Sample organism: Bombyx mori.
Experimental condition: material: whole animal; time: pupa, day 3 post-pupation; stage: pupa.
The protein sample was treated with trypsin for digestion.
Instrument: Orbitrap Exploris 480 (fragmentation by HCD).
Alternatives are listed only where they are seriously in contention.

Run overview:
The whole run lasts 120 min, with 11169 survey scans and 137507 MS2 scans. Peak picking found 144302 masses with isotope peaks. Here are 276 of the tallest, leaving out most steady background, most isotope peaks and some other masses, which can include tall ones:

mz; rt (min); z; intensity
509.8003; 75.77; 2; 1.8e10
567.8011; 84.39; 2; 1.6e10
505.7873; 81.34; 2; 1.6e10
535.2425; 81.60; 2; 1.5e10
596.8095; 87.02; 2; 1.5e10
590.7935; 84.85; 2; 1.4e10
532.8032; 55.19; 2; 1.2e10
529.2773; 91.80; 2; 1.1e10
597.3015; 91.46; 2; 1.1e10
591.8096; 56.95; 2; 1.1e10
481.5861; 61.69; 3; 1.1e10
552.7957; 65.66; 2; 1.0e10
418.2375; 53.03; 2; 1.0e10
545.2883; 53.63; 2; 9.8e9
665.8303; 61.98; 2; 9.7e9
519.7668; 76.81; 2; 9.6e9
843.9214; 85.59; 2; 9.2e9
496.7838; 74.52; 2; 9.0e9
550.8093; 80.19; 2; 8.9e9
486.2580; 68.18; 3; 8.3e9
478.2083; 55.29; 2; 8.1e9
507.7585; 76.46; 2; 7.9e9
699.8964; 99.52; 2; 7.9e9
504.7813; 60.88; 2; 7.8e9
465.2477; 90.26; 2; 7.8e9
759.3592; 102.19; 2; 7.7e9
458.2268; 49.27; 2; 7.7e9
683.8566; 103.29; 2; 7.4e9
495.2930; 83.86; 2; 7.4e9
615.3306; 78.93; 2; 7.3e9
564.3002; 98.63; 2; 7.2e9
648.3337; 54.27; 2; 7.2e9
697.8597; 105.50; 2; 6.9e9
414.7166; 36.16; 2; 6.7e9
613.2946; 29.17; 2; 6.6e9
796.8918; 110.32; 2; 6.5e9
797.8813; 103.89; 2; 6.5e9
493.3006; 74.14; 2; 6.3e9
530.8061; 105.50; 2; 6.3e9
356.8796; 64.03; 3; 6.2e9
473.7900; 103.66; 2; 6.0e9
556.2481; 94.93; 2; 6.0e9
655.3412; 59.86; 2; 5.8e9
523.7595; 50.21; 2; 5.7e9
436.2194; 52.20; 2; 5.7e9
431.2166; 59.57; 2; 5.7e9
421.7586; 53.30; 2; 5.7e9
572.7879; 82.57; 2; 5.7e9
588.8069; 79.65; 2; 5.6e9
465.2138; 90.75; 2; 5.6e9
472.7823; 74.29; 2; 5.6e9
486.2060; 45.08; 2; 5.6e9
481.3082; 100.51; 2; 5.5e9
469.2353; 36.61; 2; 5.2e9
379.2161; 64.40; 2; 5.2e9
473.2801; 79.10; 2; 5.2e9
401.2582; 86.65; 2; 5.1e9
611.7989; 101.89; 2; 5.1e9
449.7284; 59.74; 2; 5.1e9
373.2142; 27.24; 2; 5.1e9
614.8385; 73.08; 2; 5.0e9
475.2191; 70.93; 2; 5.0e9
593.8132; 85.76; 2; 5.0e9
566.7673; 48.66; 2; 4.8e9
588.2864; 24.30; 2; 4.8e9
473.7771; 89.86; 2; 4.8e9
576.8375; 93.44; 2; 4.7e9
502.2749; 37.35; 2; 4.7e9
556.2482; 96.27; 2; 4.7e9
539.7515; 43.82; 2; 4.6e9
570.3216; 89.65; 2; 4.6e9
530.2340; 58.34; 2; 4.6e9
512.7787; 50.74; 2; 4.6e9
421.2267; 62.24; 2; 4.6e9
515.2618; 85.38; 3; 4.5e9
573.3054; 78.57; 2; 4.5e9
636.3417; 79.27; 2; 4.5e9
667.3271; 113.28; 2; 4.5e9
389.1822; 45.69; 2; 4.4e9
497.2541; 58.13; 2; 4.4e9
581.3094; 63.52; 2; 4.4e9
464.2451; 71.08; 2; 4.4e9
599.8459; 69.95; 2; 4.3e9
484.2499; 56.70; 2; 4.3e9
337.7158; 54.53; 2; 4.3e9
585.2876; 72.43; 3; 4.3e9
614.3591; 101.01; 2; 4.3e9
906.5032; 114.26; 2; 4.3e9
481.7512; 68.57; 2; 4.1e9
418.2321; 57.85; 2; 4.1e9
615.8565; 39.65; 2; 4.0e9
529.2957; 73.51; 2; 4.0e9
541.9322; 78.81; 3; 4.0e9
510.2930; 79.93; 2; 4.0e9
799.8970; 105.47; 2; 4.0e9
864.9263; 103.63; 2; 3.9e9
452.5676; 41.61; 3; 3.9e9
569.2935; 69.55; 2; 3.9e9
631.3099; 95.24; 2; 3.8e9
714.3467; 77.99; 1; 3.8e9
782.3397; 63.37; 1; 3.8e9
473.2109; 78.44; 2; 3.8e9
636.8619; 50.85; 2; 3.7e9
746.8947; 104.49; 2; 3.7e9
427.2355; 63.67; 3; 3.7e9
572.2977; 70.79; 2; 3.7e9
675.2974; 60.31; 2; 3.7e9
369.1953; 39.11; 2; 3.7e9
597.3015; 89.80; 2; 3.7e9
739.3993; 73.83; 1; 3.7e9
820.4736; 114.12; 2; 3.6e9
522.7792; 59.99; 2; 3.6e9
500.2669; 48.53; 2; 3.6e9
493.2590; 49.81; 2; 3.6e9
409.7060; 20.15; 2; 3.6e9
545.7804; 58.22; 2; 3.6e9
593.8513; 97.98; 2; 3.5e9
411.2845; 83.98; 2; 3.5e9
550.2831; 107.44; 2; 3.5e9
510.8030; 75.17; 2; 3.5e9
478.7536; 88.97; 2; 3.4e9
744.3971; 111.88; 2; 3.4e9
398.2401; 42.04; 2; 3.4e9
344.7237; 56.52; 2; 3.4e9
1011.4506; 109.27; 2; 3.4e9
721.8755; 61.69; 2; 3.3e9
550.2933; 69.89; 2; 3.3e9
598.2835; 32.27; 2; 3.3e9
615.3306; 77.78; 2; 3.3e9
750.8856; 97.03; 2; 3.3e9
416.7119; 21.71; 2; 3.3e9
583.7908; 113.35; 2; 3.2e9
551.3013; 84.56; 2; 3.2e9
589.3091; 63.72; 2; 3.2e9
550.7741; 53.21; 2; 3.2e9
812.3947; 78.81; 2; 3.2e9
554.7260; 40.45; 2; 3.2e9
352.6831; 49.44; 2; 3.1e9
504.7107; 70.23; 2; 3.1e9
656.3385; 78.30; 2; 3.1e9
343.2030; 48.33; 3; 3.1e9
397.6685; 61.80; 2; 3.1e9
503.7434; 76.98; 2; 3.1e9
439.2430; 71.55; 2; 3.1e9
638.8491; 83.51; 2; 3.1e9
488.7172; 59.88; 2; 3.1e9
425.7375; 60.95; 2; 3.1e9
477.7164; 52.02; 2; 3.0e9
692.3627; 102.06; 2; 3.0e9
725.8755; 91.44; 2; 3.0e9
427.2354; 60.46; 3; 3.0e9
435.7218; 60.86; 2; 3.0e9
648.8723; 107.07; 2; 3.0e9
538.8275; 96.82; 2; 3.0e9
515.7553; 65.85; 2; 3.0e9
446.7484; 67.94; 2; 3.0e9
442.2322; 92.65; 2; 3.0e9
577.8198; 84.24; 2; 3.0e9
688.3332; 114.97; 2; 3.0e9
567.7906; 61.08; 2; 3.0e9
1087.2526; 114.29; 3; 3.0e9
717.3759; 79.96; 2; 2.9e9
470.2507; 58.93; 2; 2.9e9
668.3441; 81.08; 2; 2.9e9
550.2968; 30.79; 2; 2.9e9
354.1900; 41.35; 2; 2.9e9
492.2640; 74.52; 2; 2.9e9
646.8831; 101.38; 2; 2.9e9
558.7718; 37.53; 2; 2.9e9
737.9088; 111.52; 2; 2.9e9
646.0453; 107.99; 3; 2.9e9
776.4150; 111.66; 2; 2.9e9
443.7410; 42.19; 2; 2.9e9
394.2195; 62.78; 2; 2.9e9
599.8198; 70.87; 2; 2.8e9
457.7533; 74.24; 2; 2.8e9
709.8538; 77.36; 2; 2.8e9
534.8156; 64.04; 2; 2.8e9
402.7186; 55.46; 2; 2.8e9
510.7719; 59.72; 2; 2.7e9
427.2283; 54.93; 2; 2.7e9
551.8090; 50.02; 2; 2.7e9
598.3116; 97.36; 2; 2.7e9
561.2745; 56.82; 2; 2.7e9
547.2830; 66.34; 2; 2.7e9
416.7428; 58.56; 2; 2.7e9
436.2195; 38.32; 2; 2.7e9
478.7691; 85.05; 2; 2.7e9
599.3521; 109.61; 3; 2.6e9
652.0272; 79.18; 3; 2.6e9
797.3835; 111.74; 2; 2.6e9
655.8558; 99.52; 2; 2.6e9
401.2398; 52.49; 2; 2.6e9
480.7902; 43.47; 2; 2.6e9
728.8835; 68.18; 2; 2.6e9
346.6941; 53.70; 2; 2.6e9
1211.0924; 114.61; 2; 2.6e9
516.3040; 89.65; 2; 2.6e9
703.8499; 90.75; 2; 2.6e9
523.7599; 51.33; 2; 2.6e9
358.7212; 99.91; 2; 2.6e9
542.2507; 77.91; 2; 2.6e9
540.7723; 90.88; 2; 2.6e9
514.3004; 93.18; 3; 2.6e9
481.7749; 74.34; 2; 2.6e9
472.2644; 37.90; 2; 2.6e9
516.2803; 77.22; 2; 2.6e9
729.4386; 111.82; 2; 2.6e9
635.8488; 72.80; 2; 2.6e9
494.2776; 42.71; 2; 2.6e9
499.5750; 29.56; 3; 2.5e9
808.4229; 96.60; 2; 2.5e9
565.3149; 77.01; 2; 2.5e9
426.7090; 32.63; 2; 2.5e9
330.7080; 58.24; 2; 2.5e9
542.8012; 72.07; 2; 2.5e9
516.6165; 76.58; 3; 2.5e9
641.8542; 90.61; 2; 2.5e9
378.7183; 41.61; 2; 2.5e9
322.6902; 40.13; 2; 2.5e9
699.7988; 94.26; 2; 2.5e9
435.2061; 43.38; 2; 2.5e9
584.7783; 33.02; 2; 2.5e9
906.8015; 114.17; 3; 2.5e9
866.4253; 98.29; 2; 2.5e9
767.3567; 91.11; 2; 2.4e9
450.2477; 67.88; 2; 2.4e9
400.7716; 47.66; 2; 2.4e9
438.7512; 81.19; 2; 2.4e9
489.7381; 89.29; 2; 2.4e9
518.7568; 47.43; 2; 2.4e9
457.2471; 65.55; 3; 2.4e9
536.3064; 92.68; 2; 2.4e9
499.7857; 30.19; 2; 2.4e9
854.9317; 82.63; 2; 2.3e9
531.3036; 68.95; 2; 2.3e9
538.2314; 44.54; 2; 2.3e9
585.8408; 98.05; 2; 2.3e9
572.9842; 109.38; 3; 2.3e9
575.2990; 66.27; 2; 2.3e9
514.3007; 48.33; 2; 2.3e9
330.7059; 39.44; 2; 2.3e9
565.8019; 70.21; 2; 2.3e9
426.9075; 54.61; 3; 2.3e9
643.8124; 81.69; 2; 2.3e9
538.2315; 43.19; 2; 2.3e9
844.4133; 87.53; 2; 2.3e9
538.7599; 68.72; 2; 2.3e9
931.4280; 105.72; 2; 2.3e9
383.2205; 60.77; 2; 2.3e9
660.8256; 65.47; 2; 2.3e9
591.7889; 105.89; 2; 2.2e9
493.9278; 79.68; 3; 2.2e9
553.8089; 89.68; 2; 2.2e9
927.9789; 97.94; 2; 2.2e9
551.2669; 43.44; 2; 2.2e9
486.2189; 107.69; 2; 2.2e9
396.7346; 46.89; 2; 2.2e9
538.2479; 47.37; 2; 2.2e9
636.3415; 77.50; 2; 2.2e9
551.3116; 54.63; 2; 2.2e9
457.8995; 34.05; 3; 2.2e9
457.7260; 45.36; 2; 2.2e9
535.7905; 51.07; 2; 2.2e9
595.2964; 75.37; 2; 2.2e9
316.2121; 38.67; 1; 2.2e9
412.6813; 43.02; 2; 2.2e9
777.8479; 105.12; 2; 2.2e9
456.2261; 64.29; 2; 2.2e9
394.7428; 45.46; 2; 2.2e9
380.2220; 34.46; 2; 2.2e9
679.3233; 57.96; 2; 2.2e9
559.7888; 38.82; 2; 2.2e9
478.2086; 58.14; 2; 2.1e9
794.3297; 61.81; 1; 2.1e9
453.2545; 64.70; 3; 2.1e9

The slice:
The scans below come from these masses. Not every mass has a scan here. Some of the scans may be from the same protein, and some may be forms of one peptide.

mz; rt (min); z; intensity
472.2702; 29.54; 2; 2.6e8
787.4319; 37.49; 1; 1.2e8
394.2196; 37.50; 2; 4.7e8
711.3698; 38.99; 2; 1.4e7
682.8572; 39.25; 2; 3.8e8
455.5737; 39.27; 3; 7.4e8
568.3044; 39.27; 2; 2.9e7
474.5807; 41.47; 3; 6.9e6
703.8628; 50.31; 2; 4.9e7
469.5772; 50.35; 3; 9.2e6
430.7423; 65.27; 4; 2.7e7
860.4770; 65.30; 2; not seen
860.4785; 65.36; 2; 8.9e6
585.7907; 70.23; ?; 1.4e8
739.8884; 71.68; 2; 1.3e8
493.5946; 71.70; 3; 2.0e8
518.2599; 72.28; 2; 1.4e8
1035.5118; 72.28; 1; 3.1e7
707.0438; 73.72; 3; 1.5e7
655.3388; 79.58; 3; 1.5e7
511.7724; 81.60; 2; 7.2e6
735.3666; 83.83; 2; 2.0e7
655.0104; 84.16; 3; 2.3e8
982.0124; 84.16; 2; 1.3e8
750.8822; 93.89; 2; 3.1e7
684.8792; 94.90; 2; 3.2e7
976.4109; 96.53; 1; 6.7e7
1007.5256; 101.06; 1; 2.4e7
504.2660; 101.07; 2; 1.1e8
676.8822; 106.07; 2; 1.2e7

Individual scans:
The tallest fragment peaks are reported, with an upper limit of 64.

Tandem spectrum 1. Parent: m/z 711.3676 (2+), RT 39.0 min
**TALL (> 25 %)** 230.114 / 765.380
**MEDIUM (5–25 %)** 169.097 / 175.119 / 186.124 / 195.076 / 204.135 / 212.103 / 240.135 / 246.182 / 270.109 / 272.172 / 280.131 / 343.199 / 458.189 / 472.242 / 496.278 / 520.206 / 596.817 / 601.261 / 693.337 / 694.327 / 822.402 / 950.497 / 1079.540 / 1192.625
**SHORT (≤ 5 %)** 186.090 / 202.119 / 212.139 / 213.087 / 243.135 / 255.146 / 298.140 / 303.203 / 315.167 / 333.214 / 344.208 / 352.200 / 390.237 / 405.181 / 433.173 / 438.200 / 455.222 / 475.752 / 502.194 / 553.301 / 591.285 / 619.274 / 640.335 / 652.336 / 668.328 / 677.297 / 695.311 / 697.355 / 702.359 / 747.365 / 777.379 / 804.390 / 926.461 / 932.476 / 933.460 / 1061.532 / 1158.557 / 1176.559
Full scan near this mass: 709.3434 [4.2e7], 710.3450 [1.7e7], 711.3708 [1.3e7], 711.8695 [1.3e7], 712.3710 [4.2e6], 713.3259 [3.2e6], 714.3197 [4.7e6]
Matched peaks:
230.114	b2
765.380	y7
1192.625	y10
950.497	y8
1079.540	y9
343.199	b3
496.278	y4
596.817	y10(2+)
472.242	b4
212.103	b2-H2O
270.109	int. PGD
520.206	int. PGDYS
246.182	y2
433.173	int. PGDY
333.214	y3
1061.532	y9-H2O
202.119	a2
747.365	y7-H2O
652.336	y11-NH3(2+)
619.274	int. PGDYSV
668.328	y6
926.461	b8
243.135	int. IE
475.752	y8(2+)
315.167	int. EK[Carbamidomethyl]
702.359	precursor-H2O(2+)
1176.559	b10
1158.557	b10-H2O
213.087	b2-NH3
640.335	b5-NH3
First choice: TQIEK[Carbamidomethyl]PGDYSVK (likely)
Protein: Apolipophorins (A0A8R2AHC4), if the peptide is right

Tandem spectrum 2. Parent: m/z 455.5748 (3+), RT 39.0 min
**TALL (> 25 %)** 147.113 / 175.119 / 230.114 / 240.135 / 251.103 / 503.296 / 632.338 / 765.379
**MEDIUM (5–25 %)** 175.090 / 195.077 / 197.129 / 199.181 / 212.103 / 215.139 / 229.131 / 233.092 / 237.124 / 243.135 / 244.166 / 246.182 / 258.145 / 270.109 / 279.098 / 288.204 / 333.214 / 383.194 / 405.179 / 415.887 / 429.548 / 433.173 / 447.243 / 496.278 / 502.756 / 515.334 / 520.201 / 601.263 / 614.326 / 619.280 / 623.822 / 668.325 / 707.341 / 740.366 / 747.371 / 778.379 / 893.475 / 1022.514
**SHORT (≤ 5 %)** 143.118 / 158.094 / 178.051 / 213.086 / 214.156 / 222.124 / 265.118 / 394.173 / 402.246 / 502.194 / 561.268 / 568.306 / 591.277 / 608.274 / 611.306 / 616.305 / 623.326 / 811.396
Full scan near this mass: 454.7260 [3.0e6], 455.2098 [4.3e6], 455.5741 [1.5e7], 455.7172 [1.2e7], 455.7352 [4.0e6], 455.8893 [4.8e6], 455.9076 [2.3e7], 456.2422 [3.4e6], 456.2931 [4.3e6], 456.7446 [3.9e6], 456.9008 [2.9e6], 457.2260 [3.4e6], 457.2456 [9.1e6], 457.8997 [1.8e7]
Matched peaks:
765.379	y7
251.103	int. YS
632.338	y11(2+)
240.135	int. EK-H2O
147.113	y1
230.114	b2
383.194	y7(2+)
496.278	y4
215.139	int. IE-CO
893.475	y8
668.325	y6
447.243	y8(2+)
270.109	int. PGD
747.371	y7-H2O
623.822	y11-NH3(2+)
212.103	b2-H2O
433.173	int. PGDY
333.214	y3
243.135	int. IE
1022.514	y9
279.098	int. DY
246.182	y2
258.145	int. EK
233.092	int. YS-H2O
502.756	y9-H2O(2+)
568.306	y10(2+)
213.086	b2-NH3
623.326	y11-H2O(2+)
611.306	y5
First choice: TQIEKPGDYSVK (confident)
Protein: Apolipophorins (A0A8R2AHC4)

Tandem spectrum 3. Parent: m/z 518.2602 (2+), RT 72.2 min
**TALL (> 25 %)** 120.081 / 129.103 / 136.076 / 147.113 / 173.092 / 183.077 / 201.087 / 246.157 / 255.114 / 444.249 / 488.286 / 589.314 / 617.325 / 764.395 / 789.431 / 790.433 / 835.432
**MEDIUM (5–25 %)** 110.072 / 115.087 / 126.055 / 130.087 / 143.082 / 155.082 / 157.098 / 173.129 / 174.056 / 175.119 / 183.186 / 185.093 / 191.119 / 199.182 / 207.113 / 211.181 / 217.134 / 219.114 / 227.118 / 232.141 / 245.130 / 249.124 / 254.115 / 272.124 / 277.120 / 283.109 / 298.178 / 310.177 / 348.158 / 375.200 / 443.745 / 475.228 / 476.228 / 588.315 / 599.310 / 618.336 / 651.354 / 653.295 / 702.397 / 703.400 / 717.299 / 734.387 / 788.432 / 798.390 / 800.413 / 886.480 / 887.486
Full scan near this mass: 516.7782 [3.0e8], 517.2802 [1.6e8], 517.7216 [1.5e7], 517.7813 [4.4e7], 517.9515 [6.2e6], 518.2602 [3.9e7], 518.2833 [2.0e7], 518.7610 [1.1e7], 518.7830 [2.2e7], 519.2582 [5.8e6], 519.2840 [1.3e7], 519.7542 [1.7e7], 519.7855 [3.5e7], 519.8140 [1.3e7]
Matched peaks:
173.092	a2
120.081	immonium F
835.432	y7
201.087	b2
764.395	y6
617.325	y5
488.286	y4
183.077	b2-H2O
246.157	y2
175.119	y1
272.124	b3
115.087	int. AA-CO
191.119	int. AF-CO
375.200	y3
254.115	b3-H2O
249.124	int. FE-CO
277.120	int. FE
143.082	int. AA
219.114	int. AF
599.310	y5-H2O
348.158	int. AFE
First choice: [Acetyl]-SAAFELEAR (probable)
Protein: Apolipophorins (A0A8R2AHC4)

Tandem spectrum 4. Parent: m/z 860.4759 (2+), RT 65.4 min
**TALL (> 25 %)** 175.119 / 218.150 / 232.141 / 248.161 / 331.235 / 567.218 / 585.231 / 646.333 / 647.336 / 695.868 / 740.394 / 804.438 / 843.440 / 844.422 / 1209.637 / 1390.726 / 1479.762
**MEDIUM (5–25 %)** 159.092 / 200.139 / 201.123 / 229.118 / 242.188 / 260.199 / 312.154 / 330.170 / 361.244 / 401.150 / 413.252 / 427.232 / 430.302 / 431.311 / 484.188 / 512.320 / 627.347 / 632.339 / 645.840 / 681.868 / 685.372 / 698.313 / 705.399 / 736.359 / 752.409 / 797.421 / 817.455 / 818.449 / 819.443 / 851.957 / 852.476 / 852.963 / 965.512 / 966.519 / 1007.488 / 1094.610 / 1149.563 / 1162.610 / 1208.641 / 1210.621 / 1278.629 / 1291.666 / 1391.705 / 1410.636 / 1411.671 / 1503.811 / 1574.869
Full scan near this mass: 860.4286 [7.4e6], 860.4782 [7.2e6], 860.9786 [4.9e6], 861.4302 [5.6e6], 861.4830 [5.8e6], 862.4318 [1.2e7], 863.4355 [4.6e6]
Matched peaks:
218.150	y2
331.235	y3
242.188	b2
966.519	y8 iso1
430.302	y4
965.512	y8
627.347	b6
1208.641	y10
200.139	y2-H2O
201.123	y2-NH3
512.320	b5
851.957	precursor-NH3(2+)
645.840	b11(2+)
818.449	y7
413.252	b4
First choice: IKGNVDKFC[Carbamidomethyl]VEVLAK (confident)
Protein: Apolipophorins (A0A8R2AHC4)

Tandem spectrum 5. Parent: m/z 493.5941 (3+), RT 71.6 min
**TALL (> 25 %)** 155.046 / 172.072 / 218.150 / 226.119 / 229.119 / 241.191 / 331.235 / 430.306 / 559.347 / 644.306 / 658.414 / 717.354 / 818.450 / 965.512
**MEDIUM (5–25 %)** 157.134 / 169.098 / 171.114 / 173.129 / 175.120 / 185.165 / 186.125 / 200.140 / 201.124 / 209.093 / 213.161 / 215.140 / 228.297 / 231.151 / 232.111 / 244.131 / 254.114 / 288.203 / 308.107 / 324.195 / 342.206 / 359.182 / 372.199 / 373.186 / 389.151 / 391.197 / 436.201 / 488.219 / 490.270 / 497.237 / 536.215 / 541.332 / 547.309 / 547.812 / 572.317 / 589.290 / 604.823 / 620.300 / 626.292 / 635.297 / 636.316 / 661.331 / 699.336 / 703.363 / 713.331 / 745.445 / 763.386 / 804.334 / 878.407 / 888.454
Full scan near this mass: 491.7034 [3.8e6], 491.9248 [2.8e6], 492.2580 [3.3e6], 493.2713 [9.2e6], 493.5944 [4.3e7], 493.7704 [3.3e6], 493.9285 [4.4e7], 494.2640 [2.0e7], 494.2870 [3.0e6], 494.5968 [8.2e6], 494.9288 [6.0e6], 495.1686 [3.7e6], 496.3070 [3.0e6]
Compared with scan 4, this peptide measures about 241.18 Da lighter. Recurring here: that scan's y2, y3, y4, y7 and y8. Moved by the same mass: scan 4's b4 to 172.072 (b2 here).
Matched peaks:
172.072	b2
218.150	y2
155.046	b2-NH3
965.512	y8
559.347	y5
331.235	y3
430.306	y4
818.450	y7
229.119	int. VE
644.306	b6-NH3
658.414	y6
244.131	int. DK
604.823	y10(2+)
201.124	y2-NH3
436.201	int. KFC[Carbamidomethyl]
547.812	y9(2+) iso1
804.334	b7-NH3
547.309	y9(2+)
541.332	y5-H2O
389.151	int. C[Carbamidomethyl]VE
200.140	y2-H2O
342.206	int. EVL
308.107	int. FC[Carbamidomethyl]
661.331	b6
391.197	int. DKF
488.219	int. C[Carbamidomethyl]VEV
490.270	int. VDKF
324.195	int. EVL-H2O
213.161	int. VL
185.165	int. VL-CO
497.237	b5-NH3
254.114	b3-NH3
First choice: GNVDKFC[Carbamidomethyl]VEVLAK (confident)
Protein: Apolipophorins (A0A8R2AHC4)

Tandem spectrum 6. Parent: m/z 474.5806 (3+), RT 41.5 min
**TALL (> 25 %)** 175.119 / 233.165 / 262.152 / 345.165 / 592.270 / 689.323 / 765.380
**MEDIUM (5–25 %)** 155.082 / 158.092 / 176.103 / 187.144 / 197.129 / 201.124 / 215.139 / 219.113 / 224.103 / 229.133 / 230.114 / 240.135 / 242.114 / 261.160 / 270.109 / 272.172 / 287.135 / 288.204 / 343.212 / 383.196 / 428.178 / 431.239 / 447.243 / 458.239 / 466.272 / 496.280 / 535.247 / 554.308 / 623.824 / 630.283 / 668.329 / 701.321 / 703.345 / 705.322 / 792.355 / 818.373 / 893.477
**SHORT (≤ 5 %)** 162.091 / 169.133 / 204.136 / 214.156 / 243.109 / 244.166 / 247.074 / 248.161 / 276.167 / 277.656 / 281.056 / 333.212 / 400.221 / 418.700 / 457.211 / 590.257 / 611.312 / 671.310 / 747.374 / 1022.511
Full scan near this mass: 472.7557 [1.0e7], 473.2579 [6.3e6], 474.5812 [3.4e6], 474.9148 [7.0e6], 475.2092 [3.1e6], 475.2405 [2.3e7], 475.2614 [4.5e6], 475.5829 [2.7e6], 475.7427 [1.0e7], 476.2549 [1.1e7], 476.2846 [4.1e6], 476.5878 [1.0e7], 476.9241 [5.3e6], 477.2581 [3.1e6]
Matched peaks:
765.380	y7
240.135	y4-NH3(2+)
287.135	b2
383.196	y7(2+)
623.824	y11-NH3(2+)
496.280	y4
270.109	b2-NH3
447.243	y8(2+)
668.329	y6
893.477	y8
611.312	y5
333.212	y3
747.374	y7-H2O
400.221	b3
1022.511	y9
First choice: [Carbamidomethyl]-TQIEKPGDYSVK (unlikely)
Protein: Apolipophorins (A0A8R2AHC4), if the peptide is right

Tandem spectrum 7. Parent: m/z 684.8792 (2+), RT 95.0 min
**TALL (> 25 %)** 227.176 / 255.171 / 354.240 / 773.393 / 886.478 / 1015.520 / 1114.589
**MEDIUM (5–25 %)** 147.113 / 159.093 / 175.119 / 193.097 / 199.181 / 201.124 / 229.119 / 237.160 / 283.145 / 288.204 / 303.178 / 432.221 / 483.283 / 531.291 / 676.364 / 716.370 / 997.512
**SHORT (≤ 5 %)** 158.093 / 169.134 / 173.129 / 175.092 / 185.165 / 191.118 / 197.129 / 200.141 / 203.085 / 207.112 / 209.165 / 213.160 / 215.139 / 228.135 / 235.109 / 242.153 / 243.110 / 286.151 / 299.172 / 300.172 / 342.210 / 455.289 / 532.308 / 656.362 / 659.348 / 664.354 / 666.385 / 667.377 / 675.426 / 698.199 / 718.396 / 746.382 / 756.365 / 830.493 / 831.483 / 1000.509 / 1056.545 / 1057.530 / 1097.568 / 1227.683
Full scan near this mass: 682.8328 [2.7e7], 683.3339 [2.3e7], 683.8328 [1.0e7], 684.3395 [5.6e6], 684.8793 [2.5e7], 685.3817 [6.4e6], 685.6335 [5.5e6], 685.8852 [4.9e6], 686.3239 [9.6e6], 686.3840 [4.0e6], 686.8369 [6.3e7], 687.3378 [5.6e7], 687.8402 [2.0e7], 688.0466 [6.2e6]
Matched peaks:
227.176	a2
773.393	y7
1114.589	y10
255.171	b2
1015.520	y9
886.478	y8
354.240	b3
175.119	y1
483.283	b4
716.370	y6
229.119	int. VE
303.178	y2
676.364	precursor-NH3(2+)
237.160	b2-H2O
531.291	y4
201.124	int. VE-CO
997.512	y9-H2O
432.221	y3
213.160	int. IV
185.165	int. IV-CO
659.348	y5
756.365	y7-NH3
1227.683	y11
243.110	int. GGQ
286.151	y2-NH3
455.289	a4
158.093	y1-NH3
1097.568	y10-NH3
228.135	int. QV
200.141	int. QV-CO
First choice: [Acetyl]-VIVEIGGQVEQR (probable)
Protein: Apolipophorins (A0A8R2AHC4)

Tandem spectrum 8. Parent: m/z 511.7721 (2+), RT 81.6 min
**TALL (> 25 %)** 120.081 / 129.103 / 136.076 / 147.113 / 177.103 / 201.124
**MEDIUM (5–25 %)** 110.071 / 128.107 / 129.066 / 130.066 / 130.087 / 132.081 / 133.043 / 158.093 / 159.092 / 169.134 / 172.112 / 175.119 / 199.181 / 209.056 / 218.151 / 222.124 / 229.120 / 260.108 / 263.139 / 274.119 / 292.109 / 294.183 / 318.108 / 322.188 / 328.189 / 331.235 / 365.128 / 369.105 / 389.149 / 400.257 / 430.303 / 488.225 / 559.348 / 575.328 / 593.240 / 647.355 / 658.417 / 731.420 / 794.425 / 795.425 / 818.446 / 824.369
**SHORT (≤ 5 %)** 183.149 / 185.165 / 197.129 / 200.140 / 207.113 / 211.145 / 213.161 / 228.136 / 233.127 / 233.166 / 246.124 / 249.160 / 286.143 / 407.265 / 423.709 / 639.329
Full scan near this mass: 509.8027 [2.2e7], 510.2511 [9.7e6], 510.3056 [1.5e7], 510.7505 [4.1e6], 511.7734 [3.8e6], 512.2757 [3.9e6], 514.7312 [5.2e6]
Against scan 5, this peptide measures about 456.23 Da lighter. The peaks in common include scan 5's y2, y3, y4, y5, y6 and y7.
Matched peaks:
120.081	immonium F
177.103	a1
147.113	y1
129.103	y1-H2O
201.124	y2-NH3
130.087	y1-NH3
658.417	y6
218.151	y2
229.120	int. VE
818.446	y7
331.235	y3
389.149	int. C[Carbamidomethyl]VE
559.348	y5
328.189	int. VEV
133.043	immonium C(cam)
430.303	y4
365.128	b2
593.240	b4
260.108	int. C[Carbamidomethyl]V
200.140	y2-H2O
185.165	int. VL-CO
213.161	int. VL
First choice: [Carbamidomethyl]-FC[Carbamidomethyl]VEVLAK (probable)
Protein: Apolipophorins (A0A8R2AHC4)

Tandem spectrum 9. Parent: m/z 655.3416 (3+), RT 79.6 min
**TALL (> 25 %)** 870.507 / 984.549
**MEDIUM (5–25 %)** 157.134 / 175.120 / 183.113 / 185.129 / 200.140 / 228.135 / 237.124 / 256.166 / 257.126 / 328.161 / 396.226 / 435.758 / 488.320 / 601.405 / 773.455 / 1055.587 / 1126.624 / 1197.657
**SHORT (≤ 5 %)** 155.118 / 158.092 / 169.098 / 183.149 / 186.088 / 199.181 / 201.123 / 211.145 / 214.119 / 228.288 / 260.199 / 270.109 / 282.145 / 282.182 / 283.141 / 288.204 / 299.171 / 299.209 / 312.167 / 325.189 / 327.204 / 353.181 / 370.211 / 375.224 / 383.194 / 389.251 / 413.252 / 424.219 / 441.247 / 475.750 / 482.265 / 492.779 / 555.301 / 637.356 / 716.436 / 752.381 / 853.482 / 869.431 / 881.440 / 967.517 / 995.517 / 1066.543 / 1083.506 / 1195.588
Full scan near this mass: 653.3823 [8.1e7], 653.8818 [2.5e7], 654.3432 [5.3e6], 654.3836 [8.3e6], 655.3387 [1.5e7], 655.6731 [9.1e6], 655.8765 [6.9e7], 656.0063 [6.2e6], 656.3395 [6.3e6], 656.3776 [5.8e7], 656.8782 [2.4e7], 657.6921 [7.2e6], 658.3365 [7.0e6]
Matched peaks:
200.140	a2
228.135	b2
260.199	y2
637.356	y5
1066.543	b10-NH3
752.381	y6
375.224	y3
1195.588	y10
881.440	y7
First choice: NILNADKSNLEN[Deamidated]YVDIK (likely)
Protein: Apolipophorins (A0A8R2AHC4), if the peptide is right

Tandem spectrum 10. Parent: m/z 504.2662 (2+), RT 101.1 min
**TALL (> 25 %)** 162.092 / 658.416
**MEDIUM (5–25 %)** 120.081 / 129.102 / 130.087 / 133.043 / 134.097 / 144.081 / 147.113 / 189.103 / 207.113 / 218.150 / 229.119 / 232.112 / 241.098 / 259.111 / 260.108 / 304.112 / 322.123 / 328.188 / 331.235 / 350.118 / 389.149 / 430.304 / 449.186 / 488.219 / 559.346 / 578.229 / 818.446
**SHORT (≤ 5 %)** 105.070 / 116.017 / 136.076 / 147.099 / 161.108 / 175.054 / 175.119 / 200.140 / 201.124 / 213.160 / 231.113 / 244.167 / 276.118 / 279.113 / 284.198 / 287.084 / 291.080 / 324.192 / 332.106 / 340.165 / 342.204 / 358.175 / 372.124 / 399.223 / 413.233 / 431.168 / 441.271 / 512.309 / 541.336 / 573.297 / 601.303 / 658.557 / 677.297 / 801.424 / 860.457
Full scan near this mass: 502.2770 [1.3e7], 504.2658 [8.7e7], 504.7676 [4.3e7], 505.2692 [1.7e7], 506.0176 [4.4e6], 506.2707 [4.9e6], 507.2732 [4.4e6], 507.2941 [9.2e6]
Relative to scan 8, this peptide measures about 15.01 Da lighter. The peaks in common include scan 8's y1, y2, y3, y4, y5, y6 and y7. Moved by the same mass: scan 8's b2 to 350.118, b4 to 578.229.
Matched peaks:
162.092	a1
658.416	y6
218.150	y2
818.446	y7
559.346	y5
147.113	y1
331.235	y3
328.188	int. VEV
229.119	int. VE
350.118	b2
389.149	int. C[Carbamidomethyl]VE
430.304	y4
129.102	y1-H2O
120.081	immonium F
578.229	b4
133.043	immonium C(cam)
322.123	a2
488.219	int. C[Carbamidomethyl]VEV
130.087	y1-NH3
232.112	int. C[Carbamidomethyl]V-CO
260.108	int. C[Carbamidomethyl]V
449.186	b3
332.106	b2-H2O
342.204	int. EVL
200.140	y2-H2O
441.271	int. VEVL
201.124	y2-NH3
677.297	b5
541.336	y5-H2O
324.192	int. EVL-H2O
801.424	y7-NH3
213.160	int. VL
284.198	int. VLA
First choice: [Acetyl]-FC[Carbamidomethyl]VEVLAK (probable)
Protein: Apolipophorins (A0A8R2AHC4)

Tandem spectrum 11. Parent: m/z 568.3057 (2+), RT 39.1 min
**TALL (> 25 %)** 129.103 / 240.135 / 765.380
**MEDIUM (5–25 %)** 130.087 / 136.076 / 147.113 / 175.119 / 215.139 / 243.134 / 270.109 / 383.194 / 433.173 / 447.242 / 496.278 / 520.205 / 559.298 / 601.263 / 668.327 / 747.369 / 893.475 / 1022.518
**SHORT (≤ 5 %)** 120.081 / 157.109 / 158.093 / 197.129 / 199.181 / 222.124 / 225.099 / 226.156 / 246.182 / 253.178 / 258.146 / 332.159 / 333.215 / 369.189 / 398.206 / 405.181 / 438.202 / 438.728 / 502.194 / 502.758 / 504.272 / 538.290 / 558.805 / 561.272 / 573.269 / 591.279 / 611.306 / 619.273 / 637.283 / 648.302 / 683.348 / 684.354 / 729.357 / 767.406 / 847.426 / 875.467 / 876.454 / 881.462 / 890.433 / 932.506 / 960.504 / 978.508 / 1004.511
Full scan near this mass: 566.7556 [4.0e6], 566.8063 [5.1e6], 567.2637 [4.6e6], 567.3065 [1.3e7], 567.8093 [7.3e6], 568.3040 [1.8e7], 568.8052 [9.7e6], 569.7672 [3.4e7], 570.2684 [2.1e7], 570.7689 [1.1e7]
Compared with scan 2, this peptide measures about 229.11 Da lighter. The two peak together, so the shorter may have broken off the longer in the ion source. The peaks in common include that scan's y4, y5, y6, y7, y7(2+), y8, y8(2+) and y9.
Matched peaks:
129.103	y1-H2O
765.380	y7
240.135	int. EK-H2O
215.139	a2
893.475	y8
447.242	y8(2+)
147.113	y1
270.109	int. PGD
496.278	y4
559.298	precursor-H2O(2+)
243.134	b2
747.369	y7-H2O
136.076	immonium Y
130.087	y1-NH3
668.327	y6
433.173	int. PGDY
520.205	int. PGDYS
1022.518	y9
383.194	y7(2+)
333.215	y3
619.273	int. PGDYSV
438.728	y8-NH3(2+)
258.146	int. EK
246.182	y2
502.758	y9-H2O(2+)
611.306	y5
875.467	y8-H2O
1004.511	y9-H2O
398.206	int. KPGD
890.433	b8
876.454	y8-NH3
226.156	int. KP
First choice: IEKPGDYSVK (confident)
Protein: Apolipophorins (A0A8R2AHC4)

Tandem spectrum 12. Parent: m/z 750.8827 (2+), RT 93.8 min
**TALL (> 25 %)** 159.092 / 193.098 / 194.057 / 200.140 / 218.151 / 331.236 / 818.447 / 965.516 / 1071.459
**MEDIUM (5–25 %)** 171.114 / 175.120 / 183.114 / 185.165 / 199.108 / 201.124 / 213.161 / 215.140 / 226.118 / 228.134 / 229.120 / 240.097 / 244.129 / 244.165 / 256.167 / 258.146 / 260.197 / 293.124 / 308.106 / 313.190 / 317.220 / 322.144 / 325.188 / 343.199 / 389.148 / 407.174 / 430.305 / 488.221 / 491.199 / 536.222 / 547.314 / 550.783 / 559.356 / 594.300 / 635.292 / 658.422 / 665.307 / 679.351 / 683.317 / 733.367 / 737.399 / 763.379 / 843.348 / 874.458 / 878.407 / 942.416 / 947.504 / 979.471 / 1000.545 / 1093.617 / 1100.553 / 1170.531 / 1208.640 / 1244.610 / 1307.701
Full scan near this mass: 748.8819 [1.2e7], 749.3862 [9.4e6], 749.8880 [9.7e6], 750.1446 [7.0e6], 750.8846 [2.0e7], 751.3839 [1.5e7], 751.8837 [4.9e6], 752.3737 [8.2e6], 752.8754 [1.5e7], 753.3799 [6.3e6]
Matched peaks: nothing assigned
First choice: no reliable match

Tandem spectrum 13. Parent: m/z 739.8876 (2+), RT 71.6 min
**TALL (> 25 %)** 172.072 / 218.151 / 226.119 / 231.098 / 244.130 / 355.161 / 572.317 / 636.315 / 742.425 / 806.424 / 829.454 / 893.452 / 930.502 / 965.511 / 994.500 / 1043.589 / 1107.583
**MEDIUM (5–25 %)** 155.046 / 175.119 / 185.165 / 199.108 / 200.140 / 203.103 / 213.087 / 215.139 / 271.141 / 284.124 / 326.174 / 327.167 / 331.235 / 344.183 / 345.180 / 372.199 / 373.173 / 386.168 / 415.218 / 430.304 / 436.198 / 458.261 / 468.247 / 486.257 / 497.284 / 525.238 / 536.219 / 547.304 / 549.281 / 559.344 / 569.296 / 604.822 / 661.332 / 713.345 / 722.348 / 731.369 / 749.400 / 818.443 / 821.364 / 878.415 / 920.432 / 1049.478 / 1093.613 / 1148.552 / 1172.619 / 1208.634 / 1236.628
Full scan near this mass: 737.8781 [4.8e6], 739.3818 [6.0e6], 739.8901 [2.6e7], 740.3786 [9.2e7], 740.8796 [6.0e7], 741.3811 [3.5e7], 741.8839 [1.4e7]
Same neutral mass as scan 5, in a different charge state and at about the same time. Shared peaks include that scan's y2, y3, y4, y5, y7, y8, y9(2+) and y10(2+).
Matched peaks:
172.072	b2
218.151	y2
965.511	y8
331.235	y3
1049.478	b9
818.443	y7
1208.634	y10
1148.552	b10
525.238	b9(2+)
430.304	y4
547.304	y9(2+)
1093.613	y9
661.332	b6
271.141	b3
821.364	b7
559.344	y5
386.168	b4
604.822	y10(2+)
920.432	b8
155.046	b2-NH3
731.369	precursor-NH3(2+)
536.219	int. FC[Carbamidomethyl]VE
200.140	y2-H2O
First choice: GNVDKFC[Carbamidomethyl]VEVLAK (confident)
Protein: Apolipophorins (A0A8R2AHC4)
Apparently also in the isolation window: AATELTSGISLGGM[Oxidation]R, 2+, precursor 740.38. Ions: y1 175.119, b3 244.130, b4 373.173, y4 436.198, b5 486.257, y5 549.281, y6 636.315, y7 749.400, y8 806.424, y9 893.452, y10 994.500, y11 1107.583, y12 1236.628

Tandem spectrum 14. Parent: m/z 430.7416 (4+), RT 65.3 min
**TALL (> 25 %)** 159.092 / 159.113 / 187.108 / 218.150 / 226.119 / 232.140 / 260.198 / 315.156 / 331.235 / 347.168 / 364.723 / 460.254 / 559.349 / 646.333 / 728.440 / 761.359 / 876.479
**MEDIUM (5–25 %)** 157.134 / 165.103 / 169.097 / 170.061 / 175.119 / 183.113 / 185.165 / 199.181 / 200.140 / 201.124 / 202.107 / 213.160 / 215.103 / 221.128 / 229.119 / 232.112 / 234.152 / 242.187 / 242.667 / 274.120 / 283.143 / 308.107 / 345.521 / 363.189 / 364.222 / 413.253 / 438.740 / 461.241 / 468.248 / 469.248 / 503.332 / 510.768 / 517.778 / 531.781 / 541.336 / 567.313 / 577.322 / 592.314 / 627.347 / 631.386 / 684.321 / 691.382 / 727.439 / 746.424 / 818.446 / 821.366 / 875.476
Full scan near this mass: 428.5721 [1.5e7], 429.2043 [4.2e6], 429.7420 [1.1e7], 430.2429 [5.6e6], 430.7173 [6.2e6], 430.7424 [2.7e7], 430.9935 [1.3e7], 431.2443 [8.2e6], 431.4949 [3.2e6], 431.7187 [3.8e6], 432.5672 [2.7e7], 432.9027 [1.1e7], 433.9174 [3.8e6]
Same neutral mass as scan 4, in a different charge state and at about the same time. The peaks in common include that scan's b2, b4, b6, y2, y3 and y7.
Matched peaks:
218.150	y2
331.235	y3
559.349	y5
541.336	y5-H2O
531.781	b9(2+)
201.124	y2-NH3
200.140	y2-H2O
242.187	b2
413.253	b4
627.347	b6
818.446	y7
First choice: IKGNVDKFC[Carbamidomethyl]VEVLAK (confident)
Protein: Apolipophorins (A0A8R2AHC4)
Apparently also in the isolation window: VDWLDGR, 2+, precursor 430.72. Ions: y1 175.119, b2 215.103, y2 232.140, y3 347.168, y4 460.254, y5 646.333, y6 761.359

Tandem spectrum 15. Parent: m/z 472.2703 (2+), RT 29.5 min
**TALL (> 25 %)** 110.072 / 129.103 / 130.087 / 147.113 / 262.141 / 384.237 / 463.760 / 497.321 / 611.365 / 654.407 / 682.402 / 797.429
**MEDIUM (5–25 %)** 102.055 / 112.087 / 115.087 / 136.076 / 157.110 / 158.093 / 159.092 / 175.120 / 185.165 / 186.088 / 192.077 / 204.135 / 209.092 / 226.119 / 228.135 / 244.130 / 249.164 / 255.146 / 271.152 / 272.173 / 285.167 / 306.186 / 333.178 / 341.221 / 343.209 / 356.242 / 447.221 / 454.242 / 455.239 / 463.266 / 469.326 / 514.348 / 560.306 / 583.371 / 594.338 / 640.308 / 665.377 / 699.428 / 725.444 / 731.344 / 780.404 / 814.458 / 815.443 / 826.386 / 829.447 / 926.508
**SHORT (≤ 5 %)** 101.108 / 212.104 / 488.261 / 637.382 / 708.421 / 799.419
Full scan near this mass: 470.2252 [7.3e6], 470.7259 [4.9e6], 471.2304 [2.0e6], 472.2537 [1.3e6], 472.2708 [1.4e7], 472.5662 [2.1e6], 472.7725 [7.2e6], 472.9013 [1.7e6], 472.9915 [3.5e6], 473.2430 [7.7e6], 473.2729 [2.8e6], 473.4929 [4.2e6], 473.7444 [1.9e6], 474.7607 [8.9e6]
Matched peaks:
129.103	y1-H2O
797.429	b7
147.113	y1
130.087	y1-NH3
611.365	b5
654.407	a6
262.141	y2
497.321	b4
384.237	b3
682.402	b6
463.760	precursor-NH3(2+)
780.404	b7-NH3
333.178	y3
469.326	a4
356.242	a3
244.130	y2-H2O
594.338	b5-NH3
447.221	y4
463.266	precursor-H2O(2+)
341.221	int. NIL
249.164	b4(2+)
112.087	immonium R-NH3
271.152	b2
583.371	a5
158.093	int. NA-CO
186.088	int. NA
228.135	int. NI
560.306	y5
306.186	b5(2+)
665.377	b6-NH3
101.108	immonium K
First choice: RNILNADK (confident)
Protein: Apolipophorins (A0A8R2AHC4)

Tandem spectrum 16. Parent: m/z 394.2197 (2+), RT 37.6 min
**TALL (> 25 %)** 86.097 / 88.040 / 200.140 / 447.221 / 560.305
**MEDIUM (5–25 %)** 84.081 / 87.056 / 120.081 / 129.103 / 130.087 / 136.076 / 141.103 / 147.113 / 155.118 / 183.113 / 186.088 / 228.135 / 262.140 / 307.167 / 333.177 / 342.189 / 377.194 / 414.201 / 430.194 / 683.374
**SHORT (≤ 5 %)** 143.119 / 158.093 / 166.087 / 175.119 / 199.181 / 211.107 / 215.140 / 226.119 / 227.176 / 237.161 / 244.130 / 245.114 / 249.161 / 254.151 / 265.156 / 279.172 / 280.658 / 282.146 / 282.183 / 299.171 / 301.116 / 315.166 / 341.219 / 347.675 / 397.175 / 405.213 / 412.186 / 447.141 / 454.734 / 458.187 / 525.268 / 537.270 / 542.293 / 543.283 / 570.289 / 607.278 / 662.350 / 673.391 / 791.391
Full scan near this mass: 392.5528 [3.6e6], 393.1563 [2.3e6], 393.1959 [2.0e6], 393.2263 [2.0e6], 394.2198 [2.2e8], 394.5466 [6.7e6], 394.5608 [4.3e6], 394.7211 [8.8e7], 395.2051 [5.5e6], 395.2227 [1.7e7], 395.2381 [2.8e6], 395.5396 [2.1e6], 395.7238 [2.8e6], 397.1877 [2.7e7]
Against scan 15, this peptide measures about 156.10 Da lighter. Recurring here: scan 15's y1, y2, y3, y4 and y5. Moved by the same mass: that scan's b3 to 228.135 (b2 here), b4 to 341.219 (b3 here).
Matched peaks:
200.140	a2
560.305	y5
86.097	immonium L/I
88.040	immonium D
447.221	y4
228.135	b2
333.177	y3
262.140	y2
147.113	y1
129.103	y1-H2O
84.081	immonium K-NH3
87.056	a1
130.087	y1-NH3
430.194	y4-NH3
186.088	int. NA
414.201	int. LNAD
299.171	int. LNA
673.391	y6
244.130	y2-H2O
301.116	int. NAD
543.283	y5-NH3
211.107	b2-NH3
341.219	b3
199.181	int. IL-CO
280.658	y5(2+)
158.093	int. NA-CO
315.166	y3-H2O
542.293	y5-H2O
245.114	y2-NH3
227.176	int. IL
First choice: NILNADK (confident)
Protein: Apolipophorins (A0A8R2AHC4)

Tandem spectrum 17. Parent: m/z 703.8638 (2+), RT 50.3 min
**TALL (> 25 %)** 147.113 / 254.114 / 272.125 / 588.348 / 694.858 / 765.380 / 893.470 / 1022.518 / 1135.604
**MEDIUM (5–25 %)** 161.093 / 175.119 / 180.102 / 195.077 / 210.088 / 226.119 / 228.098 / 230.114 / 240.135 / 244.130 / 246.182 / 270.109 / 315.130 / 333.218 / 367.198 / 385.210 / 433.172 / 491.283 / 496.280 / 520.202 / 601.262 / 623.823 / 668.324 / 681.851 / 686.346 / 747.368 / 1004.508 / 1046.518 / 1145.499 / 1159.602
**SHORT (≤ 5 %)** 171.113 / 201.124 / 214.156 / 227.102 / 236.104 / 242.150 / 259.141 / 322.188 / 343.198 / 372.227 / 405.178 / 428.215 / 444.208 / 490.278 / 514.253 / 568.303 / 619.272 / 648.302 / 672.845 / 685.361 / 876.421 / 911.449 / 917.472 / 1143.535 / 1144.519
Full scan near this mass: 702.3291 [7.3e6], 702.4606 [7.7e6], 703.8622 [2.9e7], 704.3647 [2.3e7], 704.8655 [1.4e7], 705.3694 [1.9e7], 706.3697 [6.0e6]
Relative to scan 2, this peptide measures about 42.01 Da heavier. Shared peaks include scan 2's y2, y3, y4, y6, y7, y8, y9 and y10(2+). Shifted by that mass: that scan's b2 to 272.125.
Matched peaks:
765.380	y7
272.125	b2
254.114	b2-H2O
1135.604	y10
694.858	precursor-H2O(2+)
1022.518	y9
147.113	y1
893.470	y8
496.280	y4
246.182	y2
747.368	y7-H2O
1004.508	y9-H2O
244.130	a2
385.210	b3
367.198	b3-H2O
333.218	y3
668.324	y6
270.109	int. PGD
520.202	int. PGDYS
433.172	int. PGDY
623.823	y11-NH3(2+)
619.272	int. PGDYSV
1143.535	b10-H2O
242.150	int. QI
568.303	y10(2+)
514.253	b4
214.156	int. QI-CO
911.449	b8
1144.519	b10-NH3
First choice: [Acetyl]-TQIEKPGDYSVK (probable)
Protein: Apolipophorins (A0A8R2AHC4)

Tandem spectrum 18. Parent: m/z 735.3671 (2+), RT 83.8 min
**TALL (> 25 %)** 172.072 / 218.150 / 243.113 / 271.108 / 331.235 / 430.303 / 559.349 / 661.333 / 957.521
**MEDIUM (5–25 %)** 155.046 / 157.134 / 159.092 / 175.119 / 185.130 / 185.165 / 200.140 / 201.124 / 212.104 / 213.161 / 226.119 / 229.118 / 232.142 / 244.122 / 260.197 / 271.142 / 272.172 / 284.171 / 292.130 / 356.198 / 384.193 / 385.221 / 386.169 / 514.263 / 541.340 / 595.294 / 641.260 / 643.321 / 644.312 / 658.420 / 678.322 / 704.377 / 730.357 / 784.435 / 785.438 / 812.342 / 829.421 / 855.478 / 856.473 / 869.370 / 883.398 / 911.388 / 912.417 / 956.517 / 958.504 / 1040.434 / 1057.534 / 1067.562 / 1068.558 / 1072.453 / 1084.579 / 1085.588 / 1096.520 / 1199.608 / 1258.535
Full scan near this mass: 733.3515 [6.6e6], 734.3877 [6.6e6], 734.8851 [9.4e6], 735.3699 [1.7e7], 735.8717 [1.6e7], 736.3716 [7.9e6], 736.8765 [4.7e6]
Compared with scan 5, the neutral mass is about 9.04 Da lighter. Recurring here: scan 5's b2, b6, y2, y3, y4, y5 and y6.
Matched peaks:
331.235	y3
218.150	y2
559.349	y5
430.303	y4
172.072	b2
661.333	b6
658.420	y6
200.140	y2-H2O
155.046	b2-NH3
185.165	int. VL-CO
386.169	b4
514.263	b5
271.142	b3
643.321	b6-H2O
201.124	y2-NH3
911.388	b8
883.398	a8
1067.562	y9-NH3
541.340	y5-H2O
1084.579	y9
1199.608	y10
157.134	int. LA-CO
1040.434	b9
213.161	int. VL
185.130	int. LA
229.118	int. VE
644.312	b6-NH3
First choice: GNVDKFC[Trioxidation]VEVLAK (probable)
Protein: Apolipophorins (A0A8R2AHC4)

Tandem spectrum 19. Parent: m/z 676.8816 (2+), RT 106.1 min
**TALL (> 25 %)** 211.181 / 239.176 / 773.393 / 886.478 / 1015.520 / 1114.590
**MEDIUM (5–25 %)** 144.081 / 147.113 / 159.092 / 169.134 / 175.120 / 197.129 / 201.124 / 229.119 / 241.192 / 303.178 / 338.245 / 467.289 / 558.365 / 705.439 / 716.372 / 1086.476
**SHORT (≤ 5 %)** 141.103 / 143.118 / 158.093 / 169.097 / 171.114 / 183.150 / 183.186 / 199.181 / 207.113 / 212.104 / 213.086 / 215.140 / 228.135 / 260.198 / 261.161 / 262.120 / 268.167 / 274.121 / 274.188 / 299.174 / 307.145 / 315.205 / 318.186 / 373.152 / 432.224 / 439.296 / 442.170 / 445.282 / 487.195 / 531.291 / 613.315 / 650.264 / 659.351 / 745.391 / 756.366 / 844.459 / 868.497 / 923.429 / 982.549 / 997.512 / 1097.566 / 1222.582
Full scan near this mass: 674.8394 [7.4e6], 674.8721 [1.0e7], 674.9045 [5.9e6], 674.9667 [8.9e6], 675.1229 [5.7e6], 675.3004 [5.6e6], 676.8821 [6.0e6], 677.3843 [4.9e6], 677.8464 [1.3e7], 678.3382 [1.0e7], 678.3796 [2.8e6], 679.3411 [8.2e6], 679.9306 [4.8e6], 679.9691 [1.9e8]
Against scan 7, this peptide measures about 16.00 Da lighter. The peaks in common include scan 7's y3, y4, y5, y6, y7, y8, y9 and y10. Shifted by that mass: scan 7's b2 to 239.176, b3 to 338.245, b4 to 467.289.
Matched peaks:
211.181	a2
1114.590	y10
239.176	b2
773.393	y7
1015.520	y9
886.478	y8
338.245	b3
175.120	y1
467.289	b4
716.372	y6
303.178	y2
229.119	int. VE
201.124	int. VE-CO
659.351	y5
143.118	int. IG-CO
997.512	y9-H2O
432.224	y3
531.291	y4
1097.566	y10-NH3
756.366	y7-NH3
439.296	a4
158.093	y1-NH3
228.135	int. QV
171.114	int. IG
First choice: [Delta:H(2)C(2)]-VIVEIGGQVEQR (probable)
Protein: Apolipophorins (A0A8R2AHC4)

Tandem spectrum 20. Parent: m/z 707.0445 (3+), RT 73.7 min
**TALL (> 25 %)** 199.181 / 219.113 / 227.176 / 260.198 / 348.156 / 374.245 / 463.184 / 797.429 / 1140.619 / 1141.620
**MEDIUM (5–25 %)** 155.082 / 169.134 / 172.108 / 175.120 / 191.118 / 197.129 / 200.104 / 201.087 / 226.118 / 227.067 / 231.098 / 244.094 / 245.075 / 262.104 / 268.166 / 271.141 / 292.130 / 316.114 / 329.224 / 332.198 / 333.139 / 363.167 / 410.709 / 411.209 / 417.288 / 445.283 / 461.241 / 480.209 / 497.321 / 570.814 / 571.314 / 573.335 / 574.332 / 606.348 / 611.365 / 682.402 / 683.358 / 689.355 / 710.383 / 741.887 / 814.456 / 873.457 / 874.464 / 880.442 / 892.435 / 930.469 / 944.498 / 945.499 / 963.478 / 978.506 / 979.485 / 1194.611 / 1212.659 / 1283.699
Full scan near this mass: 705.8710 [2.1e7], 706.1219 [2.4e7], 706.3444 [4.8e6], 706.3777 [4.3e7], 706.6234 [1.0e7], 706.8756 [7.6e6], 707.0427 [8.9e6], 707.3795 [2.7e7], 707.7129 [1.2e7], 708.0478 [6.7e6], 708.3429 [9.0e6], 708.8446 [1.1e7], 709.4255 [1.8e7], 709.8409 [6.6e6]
Compared with scan 15, this peptide measures about 1175.59 Da heavier. The peaks in common include scan 15's b4, b5, b6 and b7.
Matched peaks:
797.429	b7
260.198	y2
930.469	b16(2+)
611.365	b5
682.402	b6
1194.611	y10
880.442	y7
497.321	b4
978.506	b17-NH3(2+)
741.887	b13(2+)
First choice: RNILNADKSNLENYVDIK (probable)
Protein: Apolipophorins (A0A8R2AHC4)

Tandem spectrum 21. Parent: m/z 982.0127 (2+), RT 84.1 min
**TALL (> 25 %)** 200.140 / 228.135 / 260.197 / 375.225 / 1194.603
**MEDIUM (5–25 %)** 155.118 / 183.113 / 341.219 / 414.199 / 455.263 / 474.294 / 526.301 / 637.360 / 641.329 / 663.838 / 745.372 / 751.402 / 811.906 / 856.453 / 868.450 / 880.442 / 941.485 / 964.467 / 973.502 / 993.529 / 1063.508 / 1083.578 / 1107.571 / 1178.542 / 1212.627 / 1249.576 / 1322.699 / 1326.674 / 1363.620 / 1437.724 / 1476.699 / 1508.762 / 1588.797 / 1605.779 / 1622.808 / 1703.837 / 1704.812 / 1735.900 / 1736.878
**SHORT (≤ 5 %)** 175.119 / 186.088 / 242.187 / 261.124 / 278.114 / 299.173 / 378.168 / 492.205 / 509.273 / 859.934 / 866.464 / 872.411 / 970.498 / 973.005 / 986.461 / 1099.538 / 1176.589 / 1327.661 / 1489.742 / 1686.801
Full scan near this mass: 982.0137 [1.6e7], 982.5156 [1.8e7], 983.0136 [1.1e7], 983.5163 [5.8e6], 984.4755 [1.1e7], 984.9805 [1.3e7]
Against scan 20, this peptide measures about 156.10 Da lighter. Recurring here: scan 20's y2, y7 and y10. Shifted by that mass, divided by the ion's charge: scan 20's b4 to 341.219 (b3 here), b5 to 455.263 (b4 here), b6 to 526.301 (b5 here), b7 to 641.329 (b6 here), b13(2+) to 663.838 (b12(2+) here).
Matched peaks:
200.140	a2
228.135	b2
260.197	y2
375.225	y3
1194.603	y10
341.219	b3
868.450	y15(2+)
1622.808	y14
1703.837	b15
1437.724	y12
1508.762	y13
973.502	precursor-NH3(2+)
751.402	y6
474.294	y4
1322.699	y11
880.442	y7
1735.900	y15
811.906	y14(2+)
526.301	b5
1107.571	y9
1326.674	b12
1212.627	b11
455.263	b4
637.360	y5
856.453	b8
414.199	int. LNAD
1605.779	y14-NH3
993.529	y8
745.372	b13(2+)
1083.578	b10
663.838	b12(2+)
641.329	b6
1588.797	b14
970.498	b9
299.173	int. LNA
378.168	int. YVD
973.005	precursor-H2O(2+)
242.187	y2-H2O
186.088	int. NA
1686.801	b15-NH3
1489.742	b13
509.273	b5-NH3
278.114	int. NY
1176.589	y10-H2O
859.934	y15-NH3(2+)
First choice: NILNADKSNLENYVDIK (confident)
Protein: Apolipophorins (A0A8R2AHC4)

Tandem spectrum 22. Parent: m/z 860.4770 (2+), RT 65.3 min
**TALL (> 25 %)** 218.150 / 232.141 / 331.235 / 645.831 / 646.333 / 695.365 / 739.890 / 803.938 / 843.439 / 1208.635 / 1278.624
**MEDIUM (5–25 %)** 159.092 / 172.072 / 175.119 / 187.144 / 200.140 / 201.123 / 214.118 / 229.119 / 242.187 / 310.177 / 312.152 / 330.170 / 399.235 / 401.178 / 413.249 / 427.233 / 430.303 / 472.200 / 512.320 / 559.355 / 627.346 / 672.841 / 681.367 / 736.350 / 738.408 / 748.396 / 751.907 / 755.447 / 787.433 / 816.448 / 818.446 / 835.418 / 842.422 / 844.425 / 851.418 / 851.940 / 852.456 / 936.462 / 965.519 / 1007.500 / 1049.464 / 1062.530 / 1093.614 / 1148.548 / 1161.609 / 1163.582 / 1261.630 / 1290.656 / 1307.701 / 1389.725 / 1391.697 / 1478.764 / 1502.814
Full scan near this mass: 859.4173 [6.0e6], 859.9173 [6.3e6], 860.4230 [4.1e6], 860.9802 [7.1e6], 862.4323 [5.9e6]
The same neutral mass as scan 14, at another charge and at about the same time. The peaks in common include that scan's b2, b4, b6, y2, y3 and y7.
Matched peaks:
218.150	y2
331.235	y3
739.890	y13(2+)
1208.635	y10
803.938	y14(2+)
695.365	b12(2+)
645.831	b11(2+)
965.519	y8
1478.764	y13
229.119	int. VE
242.187	b2
1389.725	b12
430.303	y4
1093.614	y9
1290.656	b11
627.346	b6
818.446	y7
200.140	y2-H2O
512.320	b5
1502.814	b13
751.907	b13(2+)
1062.530	b9
172.072	int. GN
201.123	y2-NH3
1161.609	b10
755.447	b7
1307.701	y11
214.118	int. NV
787.433	b14(2+)
413.249	b4
399.235	int. KGNV
738.408	b7-NH3
First choice: IKGNVDKFC[Carbamidomethyl]VEVLAK (confident)
Protein: Apolipophorins (A0A8R2AHC4)

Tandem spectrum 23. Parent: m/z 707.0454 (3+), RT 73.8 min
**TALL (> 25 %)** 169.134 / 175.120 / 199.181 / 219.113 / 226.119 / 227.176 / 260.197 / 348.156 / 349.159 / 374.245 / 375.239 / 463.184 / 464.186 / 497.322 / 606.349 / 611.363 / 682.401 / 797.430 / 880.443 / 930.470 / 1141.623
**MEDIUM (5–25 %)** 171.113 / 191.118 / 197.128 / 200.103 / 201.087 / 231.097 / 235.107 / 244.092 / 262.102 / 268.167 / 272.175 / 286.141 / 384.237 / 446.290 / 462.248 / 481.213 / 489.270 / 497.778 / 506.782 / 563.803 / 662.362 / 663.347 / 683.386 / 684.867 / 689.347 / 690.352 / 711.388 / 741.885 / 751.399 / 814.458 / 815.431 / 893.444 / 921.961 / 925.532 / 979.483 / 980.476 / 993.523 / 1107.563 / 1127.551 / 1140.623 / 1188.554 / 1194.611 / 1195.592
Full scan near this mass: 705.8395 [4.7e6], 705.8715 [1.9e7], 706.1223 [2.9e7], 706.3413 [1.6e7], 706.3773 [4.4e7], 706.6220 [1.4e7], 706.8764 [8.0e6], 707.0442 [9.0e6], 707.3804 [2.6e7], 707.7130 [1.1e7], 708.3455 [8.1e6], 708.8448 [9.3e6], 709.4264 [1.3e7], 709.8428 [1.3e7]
Same precursor as scan 20 and at about the same time. Shared peaks include that scan's b5, b6, b7, b13(2+), b16(2+), y2, y7 and y10.
Matched peaks:
260.197	y2
797.430	b7
930.470	b16(2+)
611.363	b5
497.322	b4
880.443	y7
682.401	b6
1194.611	y10
751.399	y6
741.885	b13(2+)
384.237	b3
925.532	b8
497.778	b9-H2O(2+)
1107.563	y9
506.782	b9(2+)
993.523	y8
684.867	b12(2+)
563.803	b10(2+)
921.961	b16-NH3(2+)
First choice: RNILNADKSNLENYVDIK (confident)
Protein: Apolipophorins (A0A8R2AHC4)

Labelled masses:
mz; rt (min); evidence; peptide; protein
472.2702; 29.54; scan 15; RNILNADK; Apolipophorins (A0A8R2AHC4)
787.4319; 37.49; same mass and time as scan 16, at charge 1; NILNADK; Apolipophorins (A0A8R2AHC4)
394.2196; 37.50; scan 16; NILNADK; Apolipophorins (A0A8R2AHC4)
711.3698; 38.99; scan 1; TQIEK[Carbamidomethyl]PGDYSVK (uncertain); Apolipophorins (A0A8R2AHC4), if the peptide is right
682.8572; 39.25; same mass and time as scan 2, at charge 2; TQIEKPGDYSVK; Apolipophorins (A0A8R2AHC4)
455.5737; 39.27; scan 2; TQIEKPGDYSVK; Apolipophorins (A0A8R2AHC4)
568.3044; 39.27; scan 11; IEKPGDYSVK; Apolipophorins (A0A8R2AHC4)
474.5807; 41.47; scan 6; [Carbamidomethyl]-TQIEKPGDYSVK (only a guess); Apolipophorins (A0A8R2AHC4), if the peptide is right
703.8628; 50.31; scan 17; [Acetyl]-TQIEKPGDYSVK; Apolipophorins (A0A8R2AHC4)
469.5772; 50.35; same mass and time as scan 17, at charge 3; [Acetyl]-TQIEKPGDYSVK; Apolipophorins (A0A8R2AHC4)
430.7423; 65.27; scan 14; IKGNVDKFC[Carbamidomethyl]VEVLAK; Apolipophorins (A0A8R2AHC4)
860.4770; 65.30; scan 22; IKGNVDKFC[Carbamidomethyl]VEVLAK; Apolipophorins (A0A8R2AHC4)
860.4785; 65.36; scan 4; IKGNVDKFC[Carbamidomethyl]VEVLAK; Apolipophorins (A0A8R2AHC4)
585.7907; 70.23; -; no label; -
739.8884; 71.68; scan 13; GNVDKFC[Carbamidomethyl]VEVLAK; Apolipophorins (A0A8R2AHC4)
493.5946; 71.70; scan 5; GNVDKFC[Carbamidomethyl]VEVLAK; Apolipophorins (A0A8R2AHC4)
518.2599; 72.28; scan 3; [Acetyl]-SAAFELEAR; Apolipophorins (A0A8R2AHC4)
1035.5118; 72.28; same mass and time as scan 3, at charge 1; [Acetyl]-SAAFELEAR; Apolipophorins (A0A8R2AHC4)
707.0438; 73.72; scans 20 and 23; RNILNADKSNLENYVDIK; Apolipophorins (A0A8R2AHC4)
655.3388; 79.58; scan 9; NILNADKSNLEN[Deamidated]YVDIK (uncertain); Apolipophorins (A0A8R2AHC4), if the peptide is right
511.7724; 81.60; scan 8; [Carbamidomethyl]-FC[Carbamidomethyl]VEVLAK; Apolipophorins (A0A8R2AHC4)
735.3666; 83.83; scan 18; GNVDKFC[Trioxidation]VEVLAK; Apolipophorins (A0A8R2AHC4)
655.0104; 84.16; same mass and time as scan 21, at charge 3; NILNADKSNLENYVDIK; Apolipophorins (A0A8R2AHC4)
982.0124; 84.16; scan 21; NILNADKSNLENYVDIK; Apolipophorins (A0A8R2AHC4)
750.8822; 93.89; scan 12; no label; -
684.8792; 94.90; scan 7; [Acetyl]-VIVEIGGQVEQR; Apolipophorins (A0A8R2AHC4)
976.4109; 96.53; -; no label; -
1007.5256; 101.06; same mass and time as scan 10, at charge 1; [Acetyl]-FC[Carbamidomethyl]VEVLAK; Apolipophorins (A0A8R2AHC4)
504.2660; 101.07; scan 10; [Acetyl]-FC[Carbamidomethyl]VEVLAK; Apolipophorins (A0A8R2AHC4)
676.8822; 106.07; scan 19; [Delta:H(2)C(2)]-VIVEIGGQVEQR; Apolipophorins (A0A8R2AHC4)

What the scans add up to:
- Scans 2, 3, 4, 5, 7, 8, 10, 11, 13, 14, 15, 16, 17, 18, 19, 20, 21, 22 and 23: 11 peptides of Apolipophorins (A0A8R2AHC4). These scans cover residues 1275-1340 of its 3317 residues. Scans 1, 6 and 9 may belong here too.